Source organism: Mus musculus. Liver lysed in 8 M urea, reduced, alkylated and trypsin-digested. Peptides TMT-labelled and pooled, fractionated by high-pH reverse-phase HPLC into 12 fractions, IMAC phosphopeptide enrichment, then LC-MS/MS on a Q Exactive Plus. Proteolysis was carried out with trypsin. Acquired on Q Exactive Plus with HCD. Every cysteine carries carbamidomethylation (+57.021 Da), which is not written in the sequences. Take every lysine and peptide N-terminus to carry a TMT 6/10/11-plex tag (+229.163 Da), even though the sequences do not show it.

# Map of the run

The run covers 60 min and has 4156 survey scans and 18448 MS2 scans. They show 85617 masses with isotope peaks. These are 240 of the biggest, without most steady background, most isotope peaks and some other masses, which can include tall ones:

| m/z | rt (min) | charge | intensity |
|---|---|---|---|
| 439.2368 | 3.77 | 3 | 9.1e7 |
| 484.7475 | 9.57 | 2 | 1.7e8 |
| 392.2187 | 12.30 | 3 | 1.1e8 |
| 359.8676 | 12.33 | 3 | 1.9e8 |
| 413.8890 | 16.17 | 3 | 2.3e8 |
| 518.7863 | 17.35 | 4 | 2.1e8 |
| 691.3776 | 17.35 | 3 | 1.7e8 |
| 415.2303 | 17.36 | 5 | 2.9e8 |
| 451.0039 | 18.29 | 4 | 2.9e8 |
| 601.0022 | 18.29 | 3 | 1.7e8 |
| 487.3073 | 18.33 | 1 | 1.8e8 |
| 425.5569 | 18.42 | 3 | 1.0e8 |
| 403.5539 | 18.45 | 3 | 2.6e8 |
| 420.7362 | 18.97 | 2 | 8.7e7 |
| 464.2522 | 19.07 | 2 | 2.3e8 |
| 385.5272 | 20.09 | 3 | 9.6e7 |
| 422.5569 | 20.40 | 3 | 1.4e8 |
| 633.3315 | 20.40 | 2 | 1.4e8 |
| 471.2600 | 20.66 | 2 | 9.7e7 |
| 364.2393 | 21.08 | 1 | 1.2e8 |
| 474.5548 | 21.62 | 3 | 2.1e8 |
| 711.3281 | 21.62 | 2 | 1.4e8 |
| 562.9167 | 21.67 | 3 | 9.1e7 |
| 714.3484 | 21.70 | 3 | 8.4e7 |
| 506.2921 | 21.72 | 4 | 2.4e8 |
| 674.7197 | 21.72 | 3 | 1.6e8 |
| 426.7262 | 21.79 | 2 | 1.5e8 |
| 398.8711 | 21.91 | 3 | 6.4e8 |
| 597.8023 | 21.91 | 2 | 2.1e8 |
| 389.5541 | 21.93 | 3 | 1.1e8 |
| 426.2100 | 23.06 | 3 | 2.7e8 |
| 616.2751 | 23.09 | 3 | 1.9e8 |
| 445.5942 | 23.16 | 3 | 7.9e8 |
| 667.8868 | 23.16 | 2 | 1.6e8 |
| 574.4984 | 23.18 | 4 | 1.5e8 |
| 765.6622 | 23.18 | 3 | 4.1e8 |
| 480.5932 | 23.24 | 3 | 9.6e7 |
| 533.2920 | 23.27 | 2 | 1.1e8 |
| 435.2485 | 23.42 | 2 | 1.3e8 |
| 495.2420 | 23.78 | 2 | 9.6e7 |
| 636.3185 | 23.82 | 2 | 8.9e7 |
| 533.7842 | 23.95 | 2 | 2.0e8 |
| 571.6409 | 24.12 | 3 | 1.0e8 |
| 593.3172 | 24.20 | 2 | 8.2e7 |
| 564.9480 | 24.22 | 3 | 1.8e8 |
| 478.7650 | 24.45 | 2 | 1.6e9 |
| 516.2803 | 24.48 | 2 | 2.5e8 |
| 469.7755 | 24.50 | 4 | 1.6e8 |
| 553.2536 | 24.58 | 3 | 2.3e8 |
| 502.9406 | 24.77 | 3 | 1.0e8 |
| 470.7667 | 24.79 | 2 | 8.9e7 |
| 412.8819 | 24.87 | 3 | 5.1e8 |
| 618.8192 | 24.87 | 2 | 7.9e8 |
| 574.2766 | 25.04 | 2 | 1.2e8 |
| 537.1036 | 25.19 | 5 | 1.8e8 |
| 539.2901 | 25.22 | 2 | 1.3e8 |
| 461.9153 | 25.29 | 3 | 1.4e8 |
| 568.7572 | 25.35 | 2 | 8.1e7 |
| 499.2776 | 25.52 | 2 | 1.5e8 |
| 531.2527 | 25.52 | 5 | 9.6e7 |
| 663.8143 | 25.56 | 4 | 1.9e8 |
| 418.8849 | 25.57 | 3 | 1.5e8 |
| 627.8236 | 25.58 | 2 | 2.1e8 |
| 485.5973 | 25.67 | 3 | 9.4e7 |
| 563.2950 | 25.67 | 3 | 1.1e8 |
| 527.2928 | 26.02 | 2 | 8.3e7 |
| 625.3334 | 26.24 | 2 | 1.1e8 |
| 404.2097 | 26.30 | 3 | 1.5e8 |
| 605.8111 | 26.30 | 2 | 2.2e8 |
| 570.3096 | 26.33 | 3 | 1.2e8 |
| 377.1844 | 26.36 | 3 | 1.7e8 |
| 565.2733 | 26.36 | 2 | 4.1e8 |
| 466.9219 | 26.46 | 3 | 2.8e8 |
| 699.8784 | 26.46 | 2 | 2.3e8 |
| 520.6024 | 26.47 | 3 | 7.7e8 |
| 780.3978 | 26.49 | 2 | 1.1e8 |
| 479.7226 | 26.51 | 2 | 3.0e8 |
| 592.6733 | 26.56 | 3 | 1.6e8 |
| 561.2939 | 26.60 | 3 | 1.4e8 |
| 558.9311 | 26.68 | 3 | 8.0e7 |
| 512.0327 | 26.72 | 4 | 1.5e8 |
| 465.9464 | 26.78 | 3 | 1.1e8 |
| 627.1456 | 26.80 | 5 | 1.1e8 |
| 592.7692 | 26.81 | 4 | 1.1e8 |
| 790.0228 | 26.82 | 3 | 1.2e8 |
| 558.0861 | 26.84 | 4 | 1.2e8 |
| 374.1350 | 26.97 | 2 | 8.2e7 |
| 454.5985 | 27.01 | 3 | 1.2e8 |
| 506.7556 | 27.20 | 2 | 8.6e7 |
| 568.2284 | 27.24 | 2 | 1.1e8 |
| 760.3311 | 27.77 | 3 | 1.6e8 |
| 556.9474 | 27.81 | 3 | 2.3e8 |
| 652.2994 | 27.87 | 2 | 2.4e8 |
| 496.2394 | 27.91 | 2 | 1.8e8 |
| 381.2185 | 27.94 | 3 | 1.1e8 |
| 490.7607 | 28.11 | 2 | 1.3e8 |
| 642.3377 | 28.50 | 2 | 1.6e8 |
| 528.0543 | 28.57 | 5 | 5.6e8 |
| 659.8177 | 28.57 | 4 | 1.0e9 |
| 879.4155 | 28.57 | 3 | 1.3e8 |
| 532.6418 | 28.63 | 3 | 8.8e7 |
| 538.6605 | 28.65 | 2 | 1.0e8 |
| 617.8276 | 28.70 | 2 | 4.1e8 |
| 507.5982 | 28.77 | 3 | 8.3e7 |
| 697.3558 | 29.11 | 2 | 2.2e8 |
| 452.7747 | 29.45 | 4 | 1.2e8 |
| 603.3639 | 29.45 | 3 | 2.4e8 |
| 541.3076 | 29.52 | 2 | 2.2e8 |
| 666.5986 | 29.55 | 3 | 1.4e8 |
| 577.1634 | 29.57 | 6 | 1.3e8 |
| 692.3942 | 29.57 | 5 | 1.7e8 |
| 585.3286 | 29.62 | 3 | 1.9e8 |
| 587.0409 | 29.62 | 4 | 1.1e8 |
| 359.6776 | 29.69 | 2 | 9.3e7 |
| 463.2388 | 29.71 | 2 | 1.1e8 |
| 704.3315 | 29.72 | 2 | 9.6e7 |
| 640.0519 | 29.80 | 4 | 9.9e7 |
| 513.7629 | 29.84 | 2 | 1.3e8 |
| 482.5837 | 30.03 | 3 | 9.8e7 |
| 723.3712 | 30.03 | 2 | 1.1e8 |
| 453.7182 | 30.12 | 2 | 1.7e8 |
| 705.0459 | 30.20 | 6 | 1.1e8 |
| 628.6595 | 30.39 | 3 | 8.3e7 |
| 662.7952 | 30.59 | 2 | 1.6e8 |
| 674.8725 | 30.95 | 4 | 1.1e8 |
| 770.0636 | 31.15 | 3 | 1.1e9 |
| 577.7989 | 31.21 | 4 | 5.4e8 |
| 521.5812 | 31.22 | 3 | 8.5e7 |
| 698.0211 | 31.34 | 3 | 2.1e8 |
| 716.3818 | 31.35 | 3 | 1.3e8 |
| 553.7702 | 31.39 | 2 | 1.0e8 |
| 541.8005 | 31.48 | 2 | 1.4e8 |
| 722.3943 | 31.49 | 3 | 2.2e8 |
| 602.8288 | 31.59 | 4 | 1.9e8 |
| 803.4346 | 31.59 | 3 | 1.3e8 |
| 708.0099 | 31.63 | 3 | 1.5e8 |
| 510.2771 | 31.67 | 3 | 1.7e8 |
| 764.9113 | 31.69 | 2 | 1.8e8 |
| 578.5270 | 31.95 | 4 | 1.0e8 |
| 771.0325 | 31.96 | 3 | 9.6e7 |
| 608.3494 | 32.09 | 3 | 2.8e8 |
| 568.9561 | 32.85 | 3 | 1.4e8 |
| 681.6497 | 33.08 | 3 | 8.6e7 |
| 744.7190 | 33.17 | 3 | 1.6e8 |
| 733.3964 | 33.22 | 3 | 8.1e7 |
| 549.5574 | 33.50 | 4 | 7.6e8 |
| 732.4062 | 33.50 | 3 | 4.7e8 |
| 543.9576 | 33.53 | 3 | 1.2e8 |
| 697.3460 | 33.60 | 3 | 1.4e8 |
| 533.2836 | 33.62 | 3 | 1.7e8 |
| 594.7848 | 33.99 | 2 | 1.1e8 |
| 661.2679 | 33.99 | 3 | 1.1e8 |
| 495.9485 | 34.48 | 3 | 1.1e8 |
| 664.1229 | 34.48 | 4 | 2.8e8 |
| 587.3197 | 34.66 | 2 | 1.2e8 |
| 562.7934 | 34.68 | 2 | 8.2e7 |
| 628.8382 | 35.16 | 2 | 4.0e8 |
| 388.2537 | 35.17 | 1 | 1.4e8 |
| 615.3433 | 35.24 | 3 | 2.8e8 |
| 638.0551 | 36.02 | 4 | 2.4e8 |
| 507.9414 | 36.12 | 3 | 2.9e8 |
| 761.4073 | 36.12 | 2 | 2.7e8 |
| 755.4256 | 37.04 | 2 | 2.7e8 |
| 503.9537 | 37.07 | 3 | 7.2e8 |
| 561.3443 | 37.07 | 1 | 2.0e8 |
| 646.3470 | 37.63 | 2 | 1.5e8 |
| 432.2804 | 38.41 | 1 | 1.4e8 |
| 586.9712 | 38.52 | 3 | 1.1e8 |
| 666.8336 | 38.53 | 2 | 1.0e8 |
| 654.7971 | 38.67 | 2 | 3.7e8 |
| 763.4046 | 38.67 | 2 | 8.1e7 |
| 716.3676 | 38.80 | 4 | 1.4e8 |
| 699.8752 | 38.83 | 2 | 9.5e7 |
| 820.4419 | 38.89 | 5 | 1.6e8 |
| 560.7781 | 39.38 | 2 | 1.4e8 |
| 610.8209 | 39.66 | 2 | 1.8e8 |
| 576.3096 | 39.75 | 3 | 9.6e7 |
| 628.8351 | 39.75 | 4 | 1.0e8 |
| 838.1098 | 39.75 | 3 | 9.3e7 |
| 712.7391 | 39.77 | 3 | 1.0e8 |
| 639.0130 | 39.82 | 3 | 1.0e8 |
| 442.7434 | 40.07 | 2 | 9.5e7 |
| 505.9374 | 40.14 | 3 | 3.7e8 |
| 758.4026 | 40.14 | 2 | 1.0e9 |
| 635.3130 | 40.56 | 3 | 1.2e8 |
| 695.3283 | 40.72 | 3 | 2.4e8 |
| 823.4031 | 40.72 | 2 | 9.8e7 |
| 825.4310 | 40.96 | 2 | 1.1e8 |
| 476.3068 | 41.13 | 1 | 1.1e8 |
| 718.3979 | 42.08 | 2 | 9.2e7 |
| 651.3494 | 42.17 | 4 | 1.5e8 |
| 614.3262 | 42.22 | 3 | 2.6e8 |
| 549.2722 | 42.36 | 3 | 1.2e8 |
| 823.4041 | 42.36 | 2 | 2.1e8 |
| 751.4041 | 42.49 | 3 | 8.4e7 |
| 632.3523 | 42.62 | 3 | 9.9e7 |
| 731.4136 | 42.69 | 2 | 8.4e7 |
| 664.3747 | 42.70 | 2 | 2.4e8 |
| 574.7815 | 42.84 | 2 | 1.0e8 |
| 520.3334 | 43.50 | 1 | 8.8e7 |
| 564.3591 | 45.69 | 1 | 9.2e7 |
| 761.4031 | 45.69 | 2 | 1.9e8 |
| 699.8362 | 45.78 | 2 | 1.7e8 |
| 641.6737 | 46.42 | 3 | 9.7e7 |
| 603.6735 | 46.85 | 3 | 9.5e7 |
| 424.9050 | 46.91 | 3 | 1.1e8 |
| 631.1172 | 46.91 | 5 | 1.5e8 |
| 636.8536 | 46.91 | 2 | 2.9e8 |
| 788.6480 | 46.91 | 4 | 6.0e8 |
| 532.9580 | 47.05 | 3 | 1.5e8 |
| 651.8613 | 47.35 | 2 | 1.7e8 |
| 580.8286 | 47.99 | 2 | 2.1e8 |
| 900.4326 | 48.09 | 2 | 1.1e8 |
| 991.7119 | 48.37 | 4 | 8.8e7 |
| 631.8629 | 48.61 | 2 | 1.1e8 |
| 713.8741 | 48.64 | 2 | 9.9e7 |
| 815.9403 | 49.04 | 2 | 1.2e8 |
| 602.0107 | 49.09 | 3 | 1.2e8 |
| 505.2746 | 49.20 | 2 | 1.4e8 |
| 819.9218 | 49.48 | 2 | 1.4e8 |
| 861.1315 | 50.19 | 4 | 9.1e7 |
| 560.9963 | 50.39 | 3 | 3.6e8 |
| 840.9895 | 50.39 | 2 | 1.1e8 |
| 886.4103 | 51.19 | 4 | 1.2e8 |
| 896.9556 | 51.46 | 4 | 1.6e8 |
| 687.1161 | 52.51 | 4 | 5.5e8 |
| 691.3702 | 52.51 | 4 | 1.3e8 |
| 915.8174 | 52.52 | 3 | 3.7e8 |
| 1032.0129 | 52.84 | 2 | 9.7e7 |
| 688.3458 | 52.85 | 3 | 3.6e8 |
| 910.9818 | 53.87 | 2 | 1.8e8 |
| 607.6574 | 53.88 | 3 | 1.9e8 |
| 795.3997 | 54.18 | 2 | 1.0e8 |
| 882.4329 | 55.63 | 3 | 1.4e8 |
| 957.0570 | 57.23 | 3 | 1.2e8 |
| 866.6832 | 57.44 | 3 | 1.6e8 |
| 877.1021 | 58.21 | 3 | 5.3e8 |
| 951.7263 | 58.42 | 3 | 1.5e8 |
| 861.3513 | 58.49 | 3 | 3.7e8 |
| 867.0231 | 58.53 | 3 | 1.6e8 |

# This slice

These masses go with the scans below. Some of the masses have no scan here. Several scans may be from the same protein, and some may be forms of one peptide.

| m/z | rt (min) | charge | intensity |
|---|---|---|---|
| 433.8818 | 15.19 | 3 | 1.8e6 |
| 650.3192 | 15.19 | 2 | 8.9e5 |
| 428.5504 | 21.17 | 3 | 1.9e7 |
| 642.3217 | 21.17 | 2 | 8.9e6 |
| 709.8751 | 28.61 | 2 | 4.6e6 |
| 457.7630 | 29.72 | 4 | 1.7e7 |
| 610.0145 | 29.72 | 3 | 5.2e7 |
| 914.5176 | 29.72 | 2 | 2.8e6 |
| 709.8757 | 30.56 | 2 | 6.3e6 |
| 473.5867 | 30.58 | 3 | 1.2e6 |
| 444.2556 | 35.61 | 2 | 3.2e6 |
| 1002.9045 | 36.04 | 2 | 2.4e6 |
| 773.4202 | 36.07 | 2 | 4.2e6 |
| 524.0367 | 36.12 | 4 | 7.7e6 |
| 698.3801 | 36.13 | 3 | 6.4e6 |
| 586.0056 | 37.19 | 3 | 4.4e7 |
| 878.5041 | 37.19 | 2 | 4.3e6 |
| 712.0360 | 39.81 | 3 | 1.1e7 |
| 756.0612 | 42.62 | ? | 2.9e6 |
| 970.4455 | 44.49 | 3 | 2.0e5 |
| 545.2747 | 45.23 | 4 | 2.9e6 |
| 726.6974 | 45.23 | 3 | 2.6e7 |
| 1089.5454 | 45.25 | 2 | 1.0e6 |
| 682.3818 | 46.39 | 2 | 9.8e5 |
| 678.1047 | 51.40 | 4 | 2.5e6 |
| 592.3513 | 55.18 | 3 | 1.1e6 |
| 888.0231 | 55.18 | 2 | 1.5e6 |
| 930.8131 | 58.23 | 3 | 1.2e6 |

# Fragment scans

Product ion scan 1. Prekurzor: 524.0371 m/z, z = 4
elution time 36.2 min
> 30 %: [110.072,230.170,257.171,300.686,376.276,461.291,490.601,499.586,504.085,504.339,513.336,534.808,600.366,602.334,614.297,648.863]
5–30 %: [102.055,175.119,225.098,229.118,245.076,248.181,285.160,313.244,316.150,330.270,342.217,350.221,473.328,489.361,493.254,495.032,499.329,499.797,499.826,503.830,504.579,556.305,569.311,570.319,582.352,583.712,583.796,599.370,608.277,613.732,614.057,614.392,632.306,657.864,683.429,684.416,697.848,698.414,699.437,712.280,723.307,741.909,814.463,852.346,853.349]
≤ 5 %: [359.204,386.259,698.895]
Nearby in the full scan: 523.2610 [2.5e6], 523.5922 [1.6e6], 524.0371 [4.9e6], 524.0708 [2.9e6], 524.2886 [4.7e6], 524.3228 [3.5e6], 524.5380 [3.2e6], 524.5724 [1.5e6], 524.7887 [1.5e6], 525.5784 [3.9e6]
Best match: AES[Phospho]DPKLDVSHK [high, 99%]
Fragment matches: 102.055 is immonium E, 110.072 is immonium H, 230.170 is whole tag, 257.171 is y2^2+, 300.686 is y3^2+, 350.221 is y4^2+, 376.276 is y1, 461.291 is y8^3+, 513.336 is y2, 534.808 is b6-H3PO4^2+, 582.352 is y3-H2O, 583.796 is b6^2+, 600.366 is y3, 614.297 is b4-H3PO4, 648.863 is b8-H3PO4^2+, 683.429 is DPKL internal, 697.848 is b8^2+, 699.437 is y4, 712.280 is b4, 741.909 is b10-H3PO4^2+, 814.463 is y5

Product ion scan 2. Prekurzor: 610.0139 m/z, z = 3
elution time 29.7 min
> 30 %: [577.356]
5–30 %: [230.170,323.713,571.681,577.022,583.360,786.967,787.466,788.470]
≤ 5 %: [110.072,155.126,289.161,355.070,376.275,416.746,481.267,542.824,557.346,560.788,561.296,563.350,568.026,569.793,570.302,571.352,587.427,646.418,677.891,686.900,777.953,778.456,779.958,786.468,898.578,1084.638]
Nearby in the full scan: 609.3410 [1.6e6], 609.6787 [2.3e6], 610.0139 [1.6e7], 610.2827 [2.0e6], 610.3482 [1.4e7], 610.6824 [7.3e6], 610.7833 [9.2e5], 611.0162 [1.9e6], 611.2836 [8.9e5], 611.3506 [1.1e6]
Best match: KLS[Phospho]EADNRK [high, 99%]
Fragment matches: 230.170 is whole tag, 323.713 is y3^2+, 376.275 is y1, 416.746 is y5^2+, 481.267 is y6^2+, 542.824 is b6-H3PO4^2+, 577.356 is p-H3PO4^3+, 587.427 is b1, 646.418 is y3, 677.891 is b8-H3PO4^2+, 898.578 is b4-H3PO4, 1084.638 is b6-H3PO4

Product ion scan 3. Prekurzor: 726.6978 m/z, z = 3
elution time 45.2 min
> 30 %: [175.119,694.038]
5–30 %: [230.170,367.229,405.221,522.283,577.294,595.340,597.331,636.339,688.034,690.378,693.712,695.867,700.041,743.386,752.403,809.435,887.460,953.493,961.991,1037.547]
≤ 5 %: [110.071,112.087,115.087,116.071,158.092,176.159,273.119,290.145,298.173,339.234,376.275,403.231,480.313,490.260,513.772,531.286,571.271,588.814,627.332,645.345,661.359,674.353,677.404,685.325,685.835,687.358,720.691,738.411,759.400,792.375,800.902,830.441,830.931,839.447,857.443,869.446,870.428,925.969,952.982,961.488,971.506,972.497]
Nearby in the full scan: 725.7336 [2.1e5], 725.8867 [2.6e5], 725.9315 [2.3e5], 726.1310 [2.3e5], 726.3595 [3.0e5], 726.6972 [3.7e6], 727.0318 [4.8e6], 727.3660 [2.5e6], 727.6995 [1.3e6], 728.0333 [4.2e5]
Best match: HLDVDLDRQS[Phospho]LSSIDR [high, 99%]
Fragment matches: 110.071 is immonium H, 112.087 is immonium R-NH3, 158.092 is y1-NH3, 175.119 is y1, 230.170 is whole tag, 273.119 is y2-NH3, 290.145 is y2, 298.173 is b3^2+, 339.234 is a1, 367.229 is b1, 403.231 is y3, 405.221 is b5^2+, 480.313 is b2, 490.260 is y4, 522.283 is y9-H3PO4^2+, 571.271 is y9^2+, 577.294 is y5, 588.814 is b8-NH3^2+, 595.340 is b3, 597.331 is b8^2+, 636.339 is y11-H3PO4^2+, 661.359 is b9^2+, 685.325 is y11^2+, 690.378 is y6, 694.038 is p-H3PO4^3+, 695.867 is b10-H3PO4^2+, 720.691 is p-H2O^3+, 743.386 is y13-H3PO4^2+, 752.403 is b11-H3PO4^2+, 759.400 is y7-H3PO4, 792.375 is y13^2+, 800.902 is y14-H3PO4^2+, 809.435 is b5, 839.447 is b13-H3PO4^2+, 857.443 is y15-H3PO4^2+, 887.460 is y8-H3PO4, 953.493 is b15-H3PO4^2+, 1037.547 is b7

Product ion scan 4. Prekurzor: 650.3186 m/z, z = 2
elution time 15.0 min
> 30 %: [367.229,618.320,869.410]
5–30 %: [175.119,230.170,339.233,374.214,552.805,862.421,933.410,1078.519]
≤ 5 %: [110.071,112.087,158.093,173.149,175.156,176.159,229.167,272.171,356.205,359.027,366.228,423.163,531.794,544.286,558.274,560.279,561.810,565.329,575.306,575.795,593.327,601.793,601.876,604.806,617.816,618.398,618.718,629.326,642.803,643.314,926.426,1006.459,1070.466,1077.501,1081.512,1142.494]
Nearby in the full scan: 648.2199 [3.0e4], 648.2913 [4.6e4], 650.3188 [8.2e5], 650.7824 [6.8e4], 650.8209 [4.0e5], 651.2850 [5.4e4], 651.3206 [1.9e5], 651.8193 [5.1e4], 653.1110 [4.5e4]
Best match: HPEM[Oxidation]ADQAR [high, 98%]
Fragment matches: 110.071 is immonium H, 112.087 is immonium R-NH3, 158.093 is y1-NH3, 175.119 is y1, 230.170 is whole tag, 339.233 is a1, 356.205 is y3-H2O, 367.229 is b1, 374.214 is y3, 560.279 is y5, 565.329 is a3, 593.327 is b3, 618.320 is p-CH4SO^2+, 643.314 is y6-CH4SO, 862.421 is b6-CH4SO, 869.410 is y8-CH4SO, 926.426 is b6, 933.410 is y8

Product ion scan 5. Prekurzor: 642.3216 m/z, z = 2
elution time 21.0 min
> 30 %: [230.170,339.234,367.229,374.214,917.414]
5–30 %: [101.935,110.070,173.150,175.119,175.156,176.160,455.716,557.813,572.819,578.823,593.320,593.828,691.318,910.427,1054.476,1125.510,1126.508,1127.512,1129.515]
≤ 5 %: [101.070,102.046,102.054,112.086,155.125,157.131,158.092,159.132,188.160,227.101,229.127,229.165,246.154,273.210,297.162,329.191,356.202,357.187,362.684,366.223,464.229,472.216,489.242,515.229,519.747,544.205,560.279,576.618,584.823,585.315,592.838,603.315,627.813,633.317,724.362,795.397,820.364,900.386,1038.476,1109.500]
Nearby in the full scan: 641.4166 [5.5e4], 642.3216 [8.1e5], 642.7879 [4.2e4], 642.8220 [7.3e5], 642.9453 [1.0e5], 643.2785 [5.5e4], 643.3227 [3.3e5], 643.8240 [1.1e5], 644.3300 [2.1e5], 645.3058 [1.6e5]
Compared with scan 4, this peptide measures about 15.99 Da lighter. Recurring here: that scan's b1, b3, y1, y3 and y5. Shifted by that mass: that scan's b6 to 910.427, y8 to 917.414.
Best match: HPEMADQAR [high, 99%]
Fragment matches: 101.070 is immonium Q, 102.054 is immonium E, 110.070 is immonium H, 112.086 is immonium R-NH3, 158.092 is y1-NH3, 175.119 is y1, 227.101 is PE internal, 229.127 is y2-NH3, 230.170 is whole tag, 246.154 is y2, 339.234 is a1, 356.202 is y3-H2O, 357.187 is y3-NH3, 362.684 is b4^2+, 367.229 is b1, 374.214 is y3, 455.716 is b6^2+, 472.216 is y4-NH3, 489.242 is y4, 519.747 is b7^2+, 544.205 is PEMAD internal, 560.279 is y5, 593.320 is b3, 633.317 is p-H2O^2+, 691.318 is y6, 724.362 is b4, 795.397 is b5, 820.364 is y7, 900.386 is y8-NH3, 910.427 is b6, 917.414 is y8, 1038.476 is b7

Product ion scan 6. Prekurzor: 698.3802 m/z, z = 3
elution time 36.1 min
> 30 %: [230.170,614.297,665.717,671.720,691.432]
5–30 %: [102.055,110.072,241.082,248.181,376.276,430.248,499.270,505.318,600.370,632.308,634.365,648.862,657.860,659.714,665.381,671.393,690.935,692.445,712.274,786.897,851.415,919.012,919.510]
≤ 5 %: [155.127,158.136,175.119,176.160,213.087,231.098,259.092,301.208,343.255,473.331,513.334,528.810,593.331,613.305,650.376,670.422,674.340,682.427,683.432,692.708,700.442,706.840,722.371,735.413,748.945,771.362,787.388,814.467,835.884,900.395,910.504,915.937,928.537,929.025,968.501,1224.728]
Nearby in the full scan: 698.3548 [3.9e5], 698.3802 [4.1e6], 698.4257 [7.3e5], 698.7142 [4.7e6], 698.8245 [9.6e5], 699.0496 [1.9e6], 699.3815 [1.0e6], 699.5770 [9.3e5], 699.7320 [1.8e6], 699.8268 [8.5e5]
Same neutral mass as scan 1, at another charge and at about the same time. Recurring here: that scan's b4, y1, y2, y3 and y5.
Best match: AES[Phospho]DPKLDVSHK [high, 99%]
Fragment matches: 102.055 is immonium E, 110.072 is immonium H, 213.087 is DP internal, 230.170 is whole tag, 301.208 is b1, 376.276 is y1, 430.248 is b2, 499.270 is b3-H3PO4, 513.334 is y2, 600.370 is y3, 614.297 is b4-H3PO4, 648.862 is b8-H3PO4^2+, 665.717 is p-H3PO4^3+, 682.427 is y8-H2O^2+, 683.432 is DPKL internal, 691.432 is y8^2+, 692.708 is p-NH3^3+, 712.274 is b4, 748.945 is y9^2+, 814.467 is y5

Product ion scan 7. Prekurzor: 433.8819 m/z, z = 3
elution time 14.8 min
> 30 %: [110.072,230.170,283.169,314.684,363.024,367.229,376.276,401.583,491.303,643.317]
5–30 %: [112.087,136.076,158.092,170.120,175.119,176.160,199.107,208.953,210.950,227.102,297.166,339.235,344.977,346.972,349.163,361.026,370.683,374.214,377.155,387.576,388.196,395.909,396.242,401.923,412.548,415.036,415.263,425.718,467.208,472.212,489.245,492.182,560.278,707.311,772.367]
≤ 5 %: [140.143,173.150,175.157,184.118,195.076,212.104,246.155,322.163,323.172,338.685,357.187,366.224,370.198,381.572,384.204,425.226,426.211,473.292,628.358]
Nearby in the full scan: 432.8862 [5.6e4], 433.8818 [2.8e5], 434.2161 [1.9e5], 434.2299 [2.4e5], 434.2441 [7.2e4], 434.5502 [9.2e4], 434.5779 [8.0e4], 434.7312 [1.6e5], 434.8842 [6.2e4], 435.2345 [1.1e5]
Same neutral mass as scan 4, in a different charge state and at about the same time. Shared peaks include that scan's b1, y1, y3 and y5.
Best match: HPEM[Oxidation]ADQAR [high, 99%]
Fragment matches: 110.072 is immonium H, 112.087 is immonium R-NH3, 158.092 is y1-NH3, 175.119 is y1, 184.118 is b1^2+, 230.170 is whole tag, 246.155 is y2, 297.166 is b3^2+, 339.235 is a1, 357.187 is y3-NH3, 367.229 is b1, 370.683 is b4^2+, 374.214 is y3, 412.548 is p-CH4SO^3+, 467.208 is y8^2+, 472.212 is y4-NH3, 489.245 is y4, 560.278 is y5, 643.317 is y6-CH4SO, 707.311 is y6

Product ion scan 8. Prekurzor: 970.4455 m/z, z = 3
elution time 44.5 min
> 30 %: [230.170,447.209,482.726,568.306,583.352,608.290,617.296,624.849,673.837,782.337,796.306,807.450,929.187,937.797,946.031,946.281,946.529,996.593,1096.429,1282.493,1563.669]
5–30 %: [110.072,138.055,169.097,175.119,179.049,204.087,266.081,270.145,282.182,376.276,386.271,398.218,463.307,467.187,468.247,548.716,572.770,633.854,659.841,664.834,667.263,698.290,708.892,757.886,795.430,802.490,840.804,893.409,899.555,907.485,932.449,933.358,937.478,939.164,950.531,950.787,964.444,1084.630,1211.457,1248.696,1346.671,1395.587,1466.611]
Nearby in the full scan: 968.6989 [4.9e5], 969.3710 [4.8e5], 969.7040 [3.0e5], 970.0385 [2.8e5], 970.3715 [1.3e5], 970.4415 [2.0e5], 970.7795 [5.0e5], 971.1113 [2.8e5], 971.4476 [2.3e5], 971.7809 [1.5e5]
Best match: RQS[Phospho]PDAPTALPALADYHECTACR [high, 99%]
Fragment matches: 110.072 is immonium H, 169.097 is AP internal, 175.119 is y1, 230.170 is whole tag, 270.145 is APT internal, 282.182 is ALP internal, 386.271 is b1, 398.218 is b5-H3PO4^2+, 447.209 is b5^2+, 467.187 is y7^2+, 468.247 is PALAD internal, 482.726 is b6^2+, 548.716 is y8^2+, 568.306 is b9-H3PO4^2+, 572.770 is b8-H2O^2+, 583.352 is b3-H3PO4, 608.290 is b9-H2O^2+, 617.296 is b9^2+, 624.849 is b10-H3PO4^2+, 664.834 is b10-H2O^2+, 667.263 is y5, 673.837 is b10^2+, 698.290 is y11^2+, 708.892 is b12-H3PO4^2+, 757.886 is b12^2+, 782.337 is y13^2+, 795.430 is b5-H3PO4, 796.306 is y6, 893.409 is b5, 933.358 is y7, 937.797 is p-H3PO4^3+, 964.444 is b6, 1096.429 is y8, 1211.457 is y9, 1248.696 is b10-H3PO4, 1282.493 is y10, 1346.671 is b10, 1395.587 is y11, 1466.611 is y12, 1563.669 is y13

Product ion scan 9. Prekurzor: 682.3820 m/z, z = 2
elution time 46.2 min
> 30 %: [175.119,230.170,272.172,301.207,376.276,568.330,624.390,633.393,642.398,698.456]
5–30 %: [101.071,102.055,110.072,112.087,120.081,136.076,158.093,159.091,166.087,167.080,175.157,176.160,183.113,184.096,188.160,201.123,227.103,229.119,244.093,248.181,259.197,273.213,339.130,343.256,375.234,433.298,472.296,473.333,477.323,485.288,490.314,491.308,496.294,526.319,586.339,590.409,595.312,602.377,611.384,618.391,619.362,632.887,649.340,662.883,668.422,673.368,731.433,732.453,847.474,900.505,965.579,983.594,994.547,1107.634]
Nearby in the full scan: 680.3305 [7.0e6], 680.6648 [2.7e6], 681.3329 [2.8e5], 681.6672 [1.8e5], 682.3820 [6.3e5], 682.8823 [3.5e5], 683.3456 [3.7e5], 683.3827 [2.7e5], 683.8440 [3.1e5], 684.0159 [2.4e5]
Best match: APST[Phospho]PLLTVR [fairly high, 95%]
Fragment matches: 112.087 is immonium R-NH3, 158.093 is y1-NH3, 175.119 is y1, 230.170 is whole tag, 273.213 is a1, 301.207 is b1, 375.234 is y3, 485.288 is b3, 568.330 is b4-H3PO4, 633.393 is p-H3PO4^2+, 698.456 is y6, 965.579 is y9-H3PO4

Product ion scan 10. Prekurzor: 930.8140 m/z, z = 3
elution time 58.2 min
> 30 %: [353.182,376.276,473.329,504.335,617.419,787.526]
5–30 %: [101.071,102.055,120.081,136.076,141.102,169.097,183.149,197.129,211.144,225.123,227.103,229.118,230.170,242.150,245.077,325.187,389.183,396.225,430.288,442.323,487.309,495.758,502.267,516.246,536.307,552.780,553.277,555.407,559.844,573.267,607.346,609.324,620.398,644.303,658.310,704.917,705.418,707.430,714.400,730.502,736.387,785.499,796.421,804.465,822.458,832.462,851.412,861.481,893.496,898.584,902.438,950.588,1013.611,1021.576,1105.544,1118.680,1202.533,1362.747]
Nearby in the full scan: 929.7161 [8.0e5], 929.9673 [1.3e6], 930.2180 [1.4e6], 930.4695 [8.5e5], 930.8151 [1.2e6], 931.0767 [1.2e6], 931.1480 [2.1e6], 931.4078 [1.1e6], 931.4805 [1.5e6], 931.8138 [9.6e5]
Best match: SLSQS[Phospho]FENLLDEPAYGLIQK [medium, 65%] or SLS[Phospho]QSFENLLDEPAYGLIQK [very low, 35%]
These differ only in where the modification sits.
Fragment matches under the best match: 101.071 is immonium Q, 102.055 is immonium E, 120.081 is immonium F, 136.076 is immonium Y, 230.170 is whole tag, 376.276 is y1, 389.183 is PAYG internal, 430.288 is b2, 487.309 is y2-NH3, 502.267 is PAYGL internal, 504.335 is y2, 559.844 is y8^2+, 617.419 is y3, 714.400 is b5-H3PO4, 730.502 is y4, 787.526 is y5, 950.588 is y6, 1118.680 is y8, 1202.533 is b8, 1362.747 is y10

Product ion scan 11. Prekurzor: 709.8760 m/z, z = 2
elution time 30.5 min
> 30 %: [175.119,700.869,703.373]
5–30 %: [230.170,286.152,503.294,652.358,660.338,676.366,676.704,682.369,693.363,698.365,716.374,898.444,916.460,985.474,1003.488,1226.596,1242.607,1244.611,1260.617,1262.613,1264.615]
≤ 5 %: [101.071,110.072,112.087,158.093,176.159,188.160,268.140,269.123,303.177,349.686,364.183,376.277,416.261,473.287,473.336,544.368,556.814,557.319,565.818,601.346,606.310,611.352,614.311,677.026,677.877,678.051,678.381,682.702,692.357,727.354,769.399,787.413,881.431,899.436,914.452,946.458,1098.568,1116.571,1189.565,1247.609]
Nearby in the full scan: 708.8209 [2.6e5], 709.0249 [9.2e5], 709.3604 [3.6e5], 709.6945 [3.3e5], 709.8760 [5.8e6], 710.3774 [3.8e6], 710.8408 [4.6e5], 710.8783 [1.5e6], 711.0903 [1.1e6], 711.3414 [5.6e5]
Best match: AEQTQESIQR [high, 99%]
Fragment matches: 101.071 is immonium Q, 112.087 is immonium R-NH3, 158.093 is y1-NH3, 175.119 is y1, 230.170 is whole tag, 286.152 is y2-NH3, 303.177 is y2, 416.261 is y3, 503.294 is y4, 700.869 is p-H2O^2+, 769.399 is b5-H2O, 787.413 is b5, 898.444 is b6-H2O, 899.436 is b6-NH3, 916.460 is b6, 985.474 is b7-H2O, 1003.488 is b7, 1098.568 is b8-H2O, 1116.571 is b8

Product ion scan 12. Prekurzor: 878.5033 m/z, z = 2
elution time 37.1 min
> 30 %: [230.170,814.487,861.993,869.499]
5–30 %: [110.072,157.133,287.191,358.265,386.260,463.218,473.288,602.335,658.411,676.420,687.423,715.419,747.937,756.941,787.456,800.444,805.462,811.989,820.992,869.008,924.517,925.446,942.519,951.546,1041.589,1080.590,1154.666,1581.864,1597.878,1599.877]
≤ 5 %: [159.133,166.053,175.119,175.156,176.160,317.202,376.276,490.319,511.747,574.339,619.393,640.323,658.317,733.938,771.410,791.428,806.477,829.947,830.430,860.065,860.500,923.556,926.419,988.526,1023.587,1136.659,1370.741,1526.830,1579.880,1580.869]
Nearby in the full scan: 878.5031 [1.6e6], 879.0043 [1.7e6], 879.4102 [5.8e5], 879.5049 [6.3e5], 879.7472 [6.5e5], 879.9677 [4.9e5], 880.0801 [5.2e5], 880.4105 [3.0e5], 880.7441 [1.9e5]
Best match: ERWLQVLGELQR [medium, 70%]
Fragment matches: 175.119 is y1, 230.170 is whole tag, 602.335 is y5, 715.419 is y6, 814.487 is b4, 869.499 is p-H2O^2+, 924.517 is b5-H2O, 942.519 is b5, 1023.587 is b6-H2O, 1041.589 is b6, 1136.659 is b7-H2O, 1154.666 is b7, 1581.864 is b11

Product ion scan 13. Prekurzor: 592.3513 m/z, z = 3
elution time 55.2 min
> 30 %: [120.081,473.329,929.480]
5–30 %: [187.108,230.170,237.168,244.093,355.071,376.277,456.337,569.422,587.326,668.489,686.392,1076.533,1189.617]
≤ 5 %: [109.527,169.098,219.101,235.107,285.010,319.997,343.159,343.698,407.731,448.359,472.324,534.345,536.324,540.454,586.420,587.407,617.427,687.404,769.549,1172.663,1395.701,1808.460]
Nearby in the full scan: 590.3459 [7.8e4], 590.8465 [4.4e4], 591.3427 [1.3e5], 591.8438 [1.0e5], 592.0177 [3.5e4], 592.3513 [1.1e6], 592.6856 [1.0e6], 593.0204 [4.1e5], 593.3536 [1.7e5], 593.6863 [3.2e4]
Best match: DIEVQDFLIPK [high, 99%]
Fragment matches: 120.081 is immonium F, 230.170 is whole tag, 237.168 is y2^2+, 244.093 is QD internal, 343.159 is VQD internal, 376.277 is y1, 473.329 is y2, 536.324 is y7-H2O^2+, 586.420 is y3, 587.326 is b3, 686.392 is b4, 929.480 is b6, 1076.533 is b7, 1189.617 is b8

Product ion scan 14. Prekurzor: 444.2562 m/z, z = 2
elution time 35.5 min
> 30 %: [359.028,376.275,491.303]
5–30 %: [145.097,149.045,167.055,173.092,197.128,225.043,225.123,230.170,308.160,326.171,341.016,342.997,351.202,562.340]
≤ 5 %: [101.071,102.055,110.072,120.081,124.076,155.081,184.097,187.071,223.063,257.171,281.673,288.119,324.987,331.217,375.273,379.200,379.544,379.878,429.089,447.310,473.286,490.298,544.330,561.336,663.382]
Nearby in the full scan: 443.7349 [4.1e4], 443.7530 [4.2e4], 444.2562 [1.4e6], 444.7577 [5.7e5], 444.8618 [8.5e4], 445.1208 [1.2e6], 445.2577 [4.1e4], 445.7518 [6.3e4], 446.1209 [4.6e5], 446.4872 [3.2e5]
Best match: no reliable match

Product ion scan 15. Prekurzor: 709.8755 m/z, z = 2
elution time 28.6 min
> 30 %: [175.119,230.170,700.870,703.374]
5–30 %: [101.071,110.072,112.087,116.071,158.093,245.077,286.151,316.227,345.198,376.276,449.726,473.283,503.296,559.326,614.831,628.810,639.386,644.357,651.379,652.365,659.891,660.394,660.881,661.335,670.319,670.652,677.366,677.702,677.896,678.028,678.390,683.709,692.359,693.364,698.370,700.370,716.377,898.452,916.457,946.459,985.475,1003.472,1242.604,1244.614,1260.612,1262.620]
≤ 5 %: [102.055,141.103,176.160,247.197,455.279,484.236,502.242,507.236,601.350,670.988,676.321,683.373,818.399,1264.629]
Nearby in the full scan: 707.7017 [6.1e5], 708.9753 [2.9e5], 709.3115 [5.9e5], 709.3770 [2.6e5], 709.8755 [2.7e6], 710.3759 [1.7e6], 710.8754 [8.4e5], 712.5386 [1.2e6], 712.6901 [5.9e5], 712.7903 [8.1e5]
The same precursor as scan 11, but 2 min earlier. Shared peaks include that scan's b6, b7, y1 and y4.
Best match: AEQTQESIQR [fairly high, 90%]
Fragment matches: 101.071 is immonium Q, 102.055 is immonium E, 112.087 is immonium R-NH3, 158.093 is y1-NH3, 175.119 is y1, 230.170 is whole tag, 286.151 is y2-NH3, 503.296 is y4, 700.870 is p-H2O^2+, 898.452 is b6-H2O, 916.457 is b6, 985.475 is b7-H2O, 1003.472 is b7, 1244.614 is b9

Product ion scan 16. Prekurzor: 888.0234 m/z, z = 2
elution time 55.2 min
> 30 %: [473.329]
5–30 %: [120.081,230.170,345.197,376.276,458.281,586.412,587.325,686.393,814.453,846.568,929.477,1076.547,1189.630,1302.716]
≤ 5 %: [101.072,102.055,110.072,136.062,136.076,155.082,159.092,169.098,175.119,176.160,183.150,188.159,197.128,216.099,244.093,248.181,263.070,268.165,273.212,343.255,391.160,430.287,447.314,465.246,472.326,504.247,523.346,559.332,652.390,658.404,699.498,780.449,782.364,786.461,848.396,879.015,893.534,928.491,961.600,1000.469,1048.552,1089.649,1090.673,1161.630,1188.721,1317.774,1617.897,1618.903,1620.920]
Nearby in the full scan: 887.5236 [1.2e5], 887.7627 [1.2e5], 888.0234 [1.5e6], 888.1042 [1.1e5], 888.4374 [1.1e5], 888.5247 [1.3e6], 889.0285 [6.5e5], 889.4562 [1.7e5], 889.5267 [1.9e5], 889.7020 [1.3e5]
The same neutral mass as scan 13, at another charge and at about the same time. Recurring here: scan 13's b3, b4, b6, b7, b8, y1, y2 and y3.
Best match: DIEVQDFLIPK [high, 99%]
Fragment matches: 101.072 is immonium Q, 102.055 is immonium E, 120.081 is immonium F, 216.099 is QD-CO internal, 230.170 is whole tag, 244.093 is QD internal, 345.197 is b1, 376.276 is y1, 391.160 is QDF internal, 430.287 is a2, 458.281 is b2, 473.329 is y2, 504.247 is QDFL internal, 559.332 is a3, 586.412 is y3, 587.325 is b3, 686.393 is b4, 699.498 is y4, 786.461 is a5, 814.453 is b5, 846.568 is y5, 879.015 is p-H2O^2+, 929.477 is b6, 961.600 is y6, 1048.552 is a7, 1076.547 is b7, 1089.649 is y7, 1161.630 is a8, 1188.721 is y8, 1189.630 is b8, 1302.716 is b9, 1317.774 is y9

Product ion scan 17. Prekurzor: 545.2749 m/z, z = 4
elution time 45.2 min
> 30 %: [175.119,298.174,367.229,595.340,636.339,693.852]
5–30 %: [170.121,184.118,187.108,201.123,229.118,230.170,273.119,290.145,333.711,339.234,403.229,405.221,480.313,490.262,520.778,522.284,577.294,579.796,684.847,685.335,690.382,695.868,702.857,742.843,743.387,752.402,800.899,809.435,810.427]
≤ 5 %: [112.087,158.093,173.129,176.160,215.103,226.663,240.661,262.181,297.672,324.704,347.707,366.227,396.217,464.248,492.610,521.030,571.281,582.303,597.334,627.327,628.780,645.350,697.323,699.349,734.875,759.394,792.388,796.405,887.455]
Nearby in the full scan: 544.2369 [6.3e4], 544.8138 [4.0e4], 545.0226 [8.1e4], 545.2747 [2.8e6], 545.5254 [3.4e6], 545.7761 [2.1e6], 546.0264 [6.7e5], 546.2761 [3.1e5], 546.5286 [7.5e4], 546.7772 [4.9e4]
Same neutral mass as scan 3, in a different charge state and at about the same time. Shared peaks include that scan's b5^2+, b8^2+, y1, y2, y3, y4, y5 and y6.
Best match: HLDVDLDRQS[Phospho]LSSIDR [high, 99%]
Fragment matches: 112.087 is immonium R-NH3, 158.093 is y1-NH3, 173.129 is LS-CO internal, 175.119 is y1, 184.118 is b1^2+, 187.108 is DV-CO internal, 201.123 is LS internal, 215.103 is DV internal, 229.118 is LD internal, 230.170 is whole tag, 240.661 is b2^2+, 273.119 is y2-NH3, 290.145 is y2, 298.174 is b3^2+, 339.234 is a1, 347.707 is b4^2+, 367.229 is b1, 396.217 is b5-H2O^2+, 403.229 is y3, 405.221 is b5^2+, 480.313 is b2, 490.262 is y4, 520.778 is p-H3PO4^4+, 521.030 is p-H3PO4^4+ M+1, 522.284 is y9-H3PO4^2+, 577.294 is y5, 579.796 is y10-H3PO4^2+, 595.340 is b3, 597.334 is b8^2+, 628.780 is y10^2+, 636.339 is y11-H3PO4^2+, 690.382 is y6, 693.852 is y12-H3PO4^2+, 695.868 is b10-H3PO4^2+, 742.843 is y12^2+, 743.387 is y13-H3PO4^2+, 752.402 is b11-H3PO4^2+, 759.394 is y7-H3PO4, 800.899 is y14-H3PO4^2+, 809.435 is b5, 887.455 is y8-H3PO4

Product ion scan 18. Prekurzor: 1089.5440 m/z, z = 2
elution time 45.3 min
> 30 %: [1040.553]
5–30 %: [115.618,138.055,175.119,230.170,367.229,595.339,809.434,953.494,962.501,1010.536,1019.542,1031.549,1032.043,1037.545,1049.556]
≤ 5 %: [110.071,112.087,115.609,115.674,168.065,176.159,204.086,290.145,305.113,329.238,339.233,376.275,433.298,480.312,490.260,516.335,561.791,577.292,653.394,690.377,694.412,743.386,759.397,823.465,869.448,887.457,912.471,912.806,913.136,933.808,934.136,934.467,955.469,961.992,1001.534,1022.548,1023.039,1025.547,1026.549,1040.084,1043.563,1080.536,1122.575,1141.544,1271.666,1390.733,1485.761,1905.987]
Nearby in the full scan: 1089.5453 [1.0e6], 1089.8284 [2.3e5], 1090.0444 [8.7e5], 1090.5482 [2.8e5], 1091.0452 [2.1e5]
Same neutral mass as scan 3, in a different charge state and at about the same time. Shared peaks include scan 3's b3, b5, b7, y1, y2, y4, y5 and y6.
Best match: HLDVDLDRQS[Phospho]LSSIDR [high, 99%]
Fragment matches: 110.071 is immonium H, 112.087 is immonium R-NH3, 175.119 is y1, 230.170 is whole tag, 290.145 is y2, 339.233 is a1, 367.229 is b1, 480.312 is b2, 490.260 is y4, 577.292 is y5, 595.339 is b3, 690.377 is y6, 694.412 is b4, 743.386 is y13-H3PO4^2+, 759.397 is y7-H3PO4, 809.434 is b5, 887.457 is y8-H3PO4, 953.494 is b15-H3PO4^2+, 1019.542 is b7-H2O, 1037.545 is b7, 1040.553 is p-H3PO4^2+, 1043.563 is y9-H3PO4, 1080.536 is p-H2O^2+, 1141.544 is y9, 1271.666 is y11-H3PO4, 1390.733 is b10-H3PO4, 1485.761 is y13-H3PO4, 1905.987 is b15-H3PO4

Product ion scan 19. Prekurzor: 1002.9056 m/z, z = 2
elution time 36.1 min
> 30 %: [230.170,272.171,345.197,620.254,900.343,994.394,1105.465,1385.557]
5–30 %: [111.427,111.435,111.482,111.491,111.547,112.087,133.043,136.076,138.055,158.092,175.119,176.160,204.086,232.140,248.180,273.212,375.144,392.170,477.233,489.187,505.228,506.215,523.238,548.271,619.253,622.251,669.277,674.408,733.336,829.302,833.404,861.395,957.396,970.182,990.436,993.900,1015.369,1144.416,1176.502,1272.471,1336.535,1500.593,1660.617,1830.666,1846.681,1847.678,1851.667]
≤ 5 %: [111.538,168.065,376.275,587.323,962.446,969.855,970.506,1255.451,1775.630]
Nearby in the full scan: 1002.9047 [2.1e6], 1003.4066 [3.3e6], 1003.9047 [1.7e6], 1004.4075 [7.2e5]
Best match: DCDLQEDACYNCGR [high, 99%]
Fragment matches: 112.087 is immonium R-NH3, 133.043 is immonium C(cam), 136.076 is immonium Y, 158.092 is y1-NH3, 175.119 is y1, 230.170 is whole tag, 232.140 is y2, 345.197 is b1, 375.144 is y3-NH3, 392.170 is y3, 477.233 is a2, 489.187 is y4-NH3, 505.228 is b2, 506.215 is y4, 620.254 is b3, 669.277 is y5, 733.336 is b4, 829.302 is y6, 833.404 is a5, 861.395 is b5, 900.343 is y7, 962.446 is a6, 990.436 is b6, 993.900 is p-H2O^2+, 994.394 is p-NH3^2+, 1015.369 is y8, 1105.465 is b7, 1144.416 is y9, 1176.502 is b8, 1255.451 is y10-NH3, 1272.471 is y10, 1336.535 is b9, 1385.557 is y11, 1500.593 is y12, 1660.617 is y13

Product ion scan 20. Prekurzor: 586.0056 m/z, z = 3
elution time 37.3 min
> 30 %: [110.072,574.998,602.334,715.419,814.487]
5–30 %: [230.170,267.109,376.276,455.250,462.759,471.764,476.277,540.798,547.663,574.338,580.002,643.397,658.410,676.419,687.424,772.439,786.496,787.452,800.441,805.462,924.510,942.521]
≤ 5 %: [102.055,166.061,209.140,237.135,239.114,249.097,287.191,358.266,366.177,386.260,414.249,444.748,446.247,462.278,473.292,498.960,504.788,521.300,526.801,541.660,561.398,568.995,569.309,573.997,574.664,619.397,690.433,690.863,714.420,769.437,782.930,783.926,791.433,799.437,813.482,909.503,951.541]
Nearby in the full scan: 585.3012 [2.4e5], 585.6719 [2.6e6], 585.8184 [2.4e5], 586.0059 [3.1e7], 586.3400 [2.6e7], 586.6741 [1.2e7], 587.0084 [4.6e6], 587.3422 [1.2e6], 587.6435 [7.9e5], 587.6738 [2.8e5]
Best match: ERWLQVLGELQR [very low, 25%]
Fragment matches: 102.055 is immonium E, 230.170 is whole tag, 462.759 is b5-H2O^2+, 471.764 is b5^2+, 521.300 is b6^2+, 580.002 is p-H2O^3+, 602.334 is y5, 715.419 is y6, 782.930 is b11-NH3^2+, 814.487 is b4, 924.510 is b5-H2O, 942.521 is b5

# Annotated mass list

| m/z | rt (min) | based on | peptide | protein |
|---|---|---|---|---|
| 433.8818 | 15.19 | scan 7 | HPEM[Oxidation]ADQAR | Cyp2d10 (or a close relative) |
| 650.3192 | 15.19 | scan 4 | HPEM[Oxidation]ADQAR | Cyp2d10 (or a close relative) |
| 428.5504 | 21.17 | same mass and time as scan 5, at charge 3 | HPEMADQAR | Cyp2d10 (or a close relative) |
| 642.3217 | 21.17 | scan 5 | HPEMADQAR | Cyp2d10 (or a close relative) |
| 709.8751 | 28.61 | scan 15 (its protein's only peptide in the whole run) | AEQTQESIQR | P33monox (rests on one peptide) |
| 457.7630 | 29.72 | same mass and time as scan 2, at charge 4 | KLS[Phospho]EADNRK | Ssr3 |
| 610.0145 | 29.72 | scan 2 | KLS[Phospho]EADNRK | Ssr3 |
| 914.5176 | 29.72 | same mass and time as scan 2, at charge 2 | KLS[Phospho]EADNRK | Ssr3 |
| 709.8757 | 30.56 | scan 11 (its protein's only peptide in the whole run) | AEQTQESIQR | P33monox (rests on one peptide) |
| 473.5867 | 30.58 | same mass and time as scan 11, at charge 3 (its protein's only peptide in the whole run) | AEQTQESIQR | P33monox (rests on one peptide) |
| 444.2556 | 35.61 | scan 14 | unknown | - |
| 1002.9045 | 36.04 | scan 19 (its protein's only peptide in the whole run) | DCDLQEDACYNCGR | Cnbp (or a close relative) (rests on one peptide) |
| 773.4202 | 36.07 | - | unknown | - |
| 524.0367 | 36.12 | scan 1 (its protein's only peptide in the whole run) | AES[Phospho]DPKLDVSHK | Cep350 (rests on one peptide) |
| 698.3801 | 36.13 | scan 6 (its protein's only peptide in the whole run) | AES[Phospho]DPKLDVSHK | Cep350 (rests on one peptide) |
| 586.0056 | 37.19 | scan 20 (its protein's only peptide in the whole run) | ERWLQVLGELQR (only a guess) | Cdc42bpg, if the peptide is right (rests on one peptide) |
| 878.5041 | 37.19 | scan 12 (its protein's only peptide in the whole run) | ERWLQVLGELQR (uncertain) | Cdc42bpg, if the peptide is right (rests on one peptide) |
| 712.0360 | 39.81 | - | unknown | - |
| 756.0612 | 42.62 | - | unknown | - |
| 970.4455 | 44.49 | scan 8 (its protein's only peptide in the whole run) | RQS[Phospho]PDAPTALPALADYHECTACR | Zfpm1 (rests on one peptide) |
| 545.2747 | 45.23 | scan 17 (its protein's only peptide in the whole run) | HLDVDLDRQS[Phospho]LSSIDR | Arfgef2 (rests on one peptide) |
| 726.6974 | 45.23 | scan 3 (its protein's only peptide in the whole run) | HLDVDLDRQS[Phospho]LSSIDR | Arfgef2 (rests on one peptide) |
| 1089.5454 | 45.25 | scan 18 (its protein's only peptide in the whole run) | HLDVDLDRQS[Phospho]LSSIDR | Arfgef2 (rests on one peptide) |
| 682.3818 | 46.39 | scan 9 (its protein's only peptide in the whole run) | APST[Phospho]PLLTVR | Eif2a (rests on one peptide) |
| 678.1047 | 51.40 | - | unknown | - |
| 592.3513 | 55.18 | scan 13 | DIEVQDFLIPK | Cyp2d10 (or a close relative) |
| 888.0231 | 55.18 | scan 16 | DIEVQDFLIPK | Cyp2d10 (or a close relative) |
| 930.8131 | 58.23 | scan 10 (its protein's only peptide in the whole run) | SLSQS[Phospho]FENLLDEPAYGLIQK (site uncertain) | Tbc1d15 (rests on one peptide) |

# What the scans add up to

- Scans 4, 5, 7, 13 and 16: 2 peptides of Cytochrome P450 2D10 (Cyp2d10, P24456). These scans cover residues 347-355 and 384-394 of its 504 residues. Each could also come from a close relative.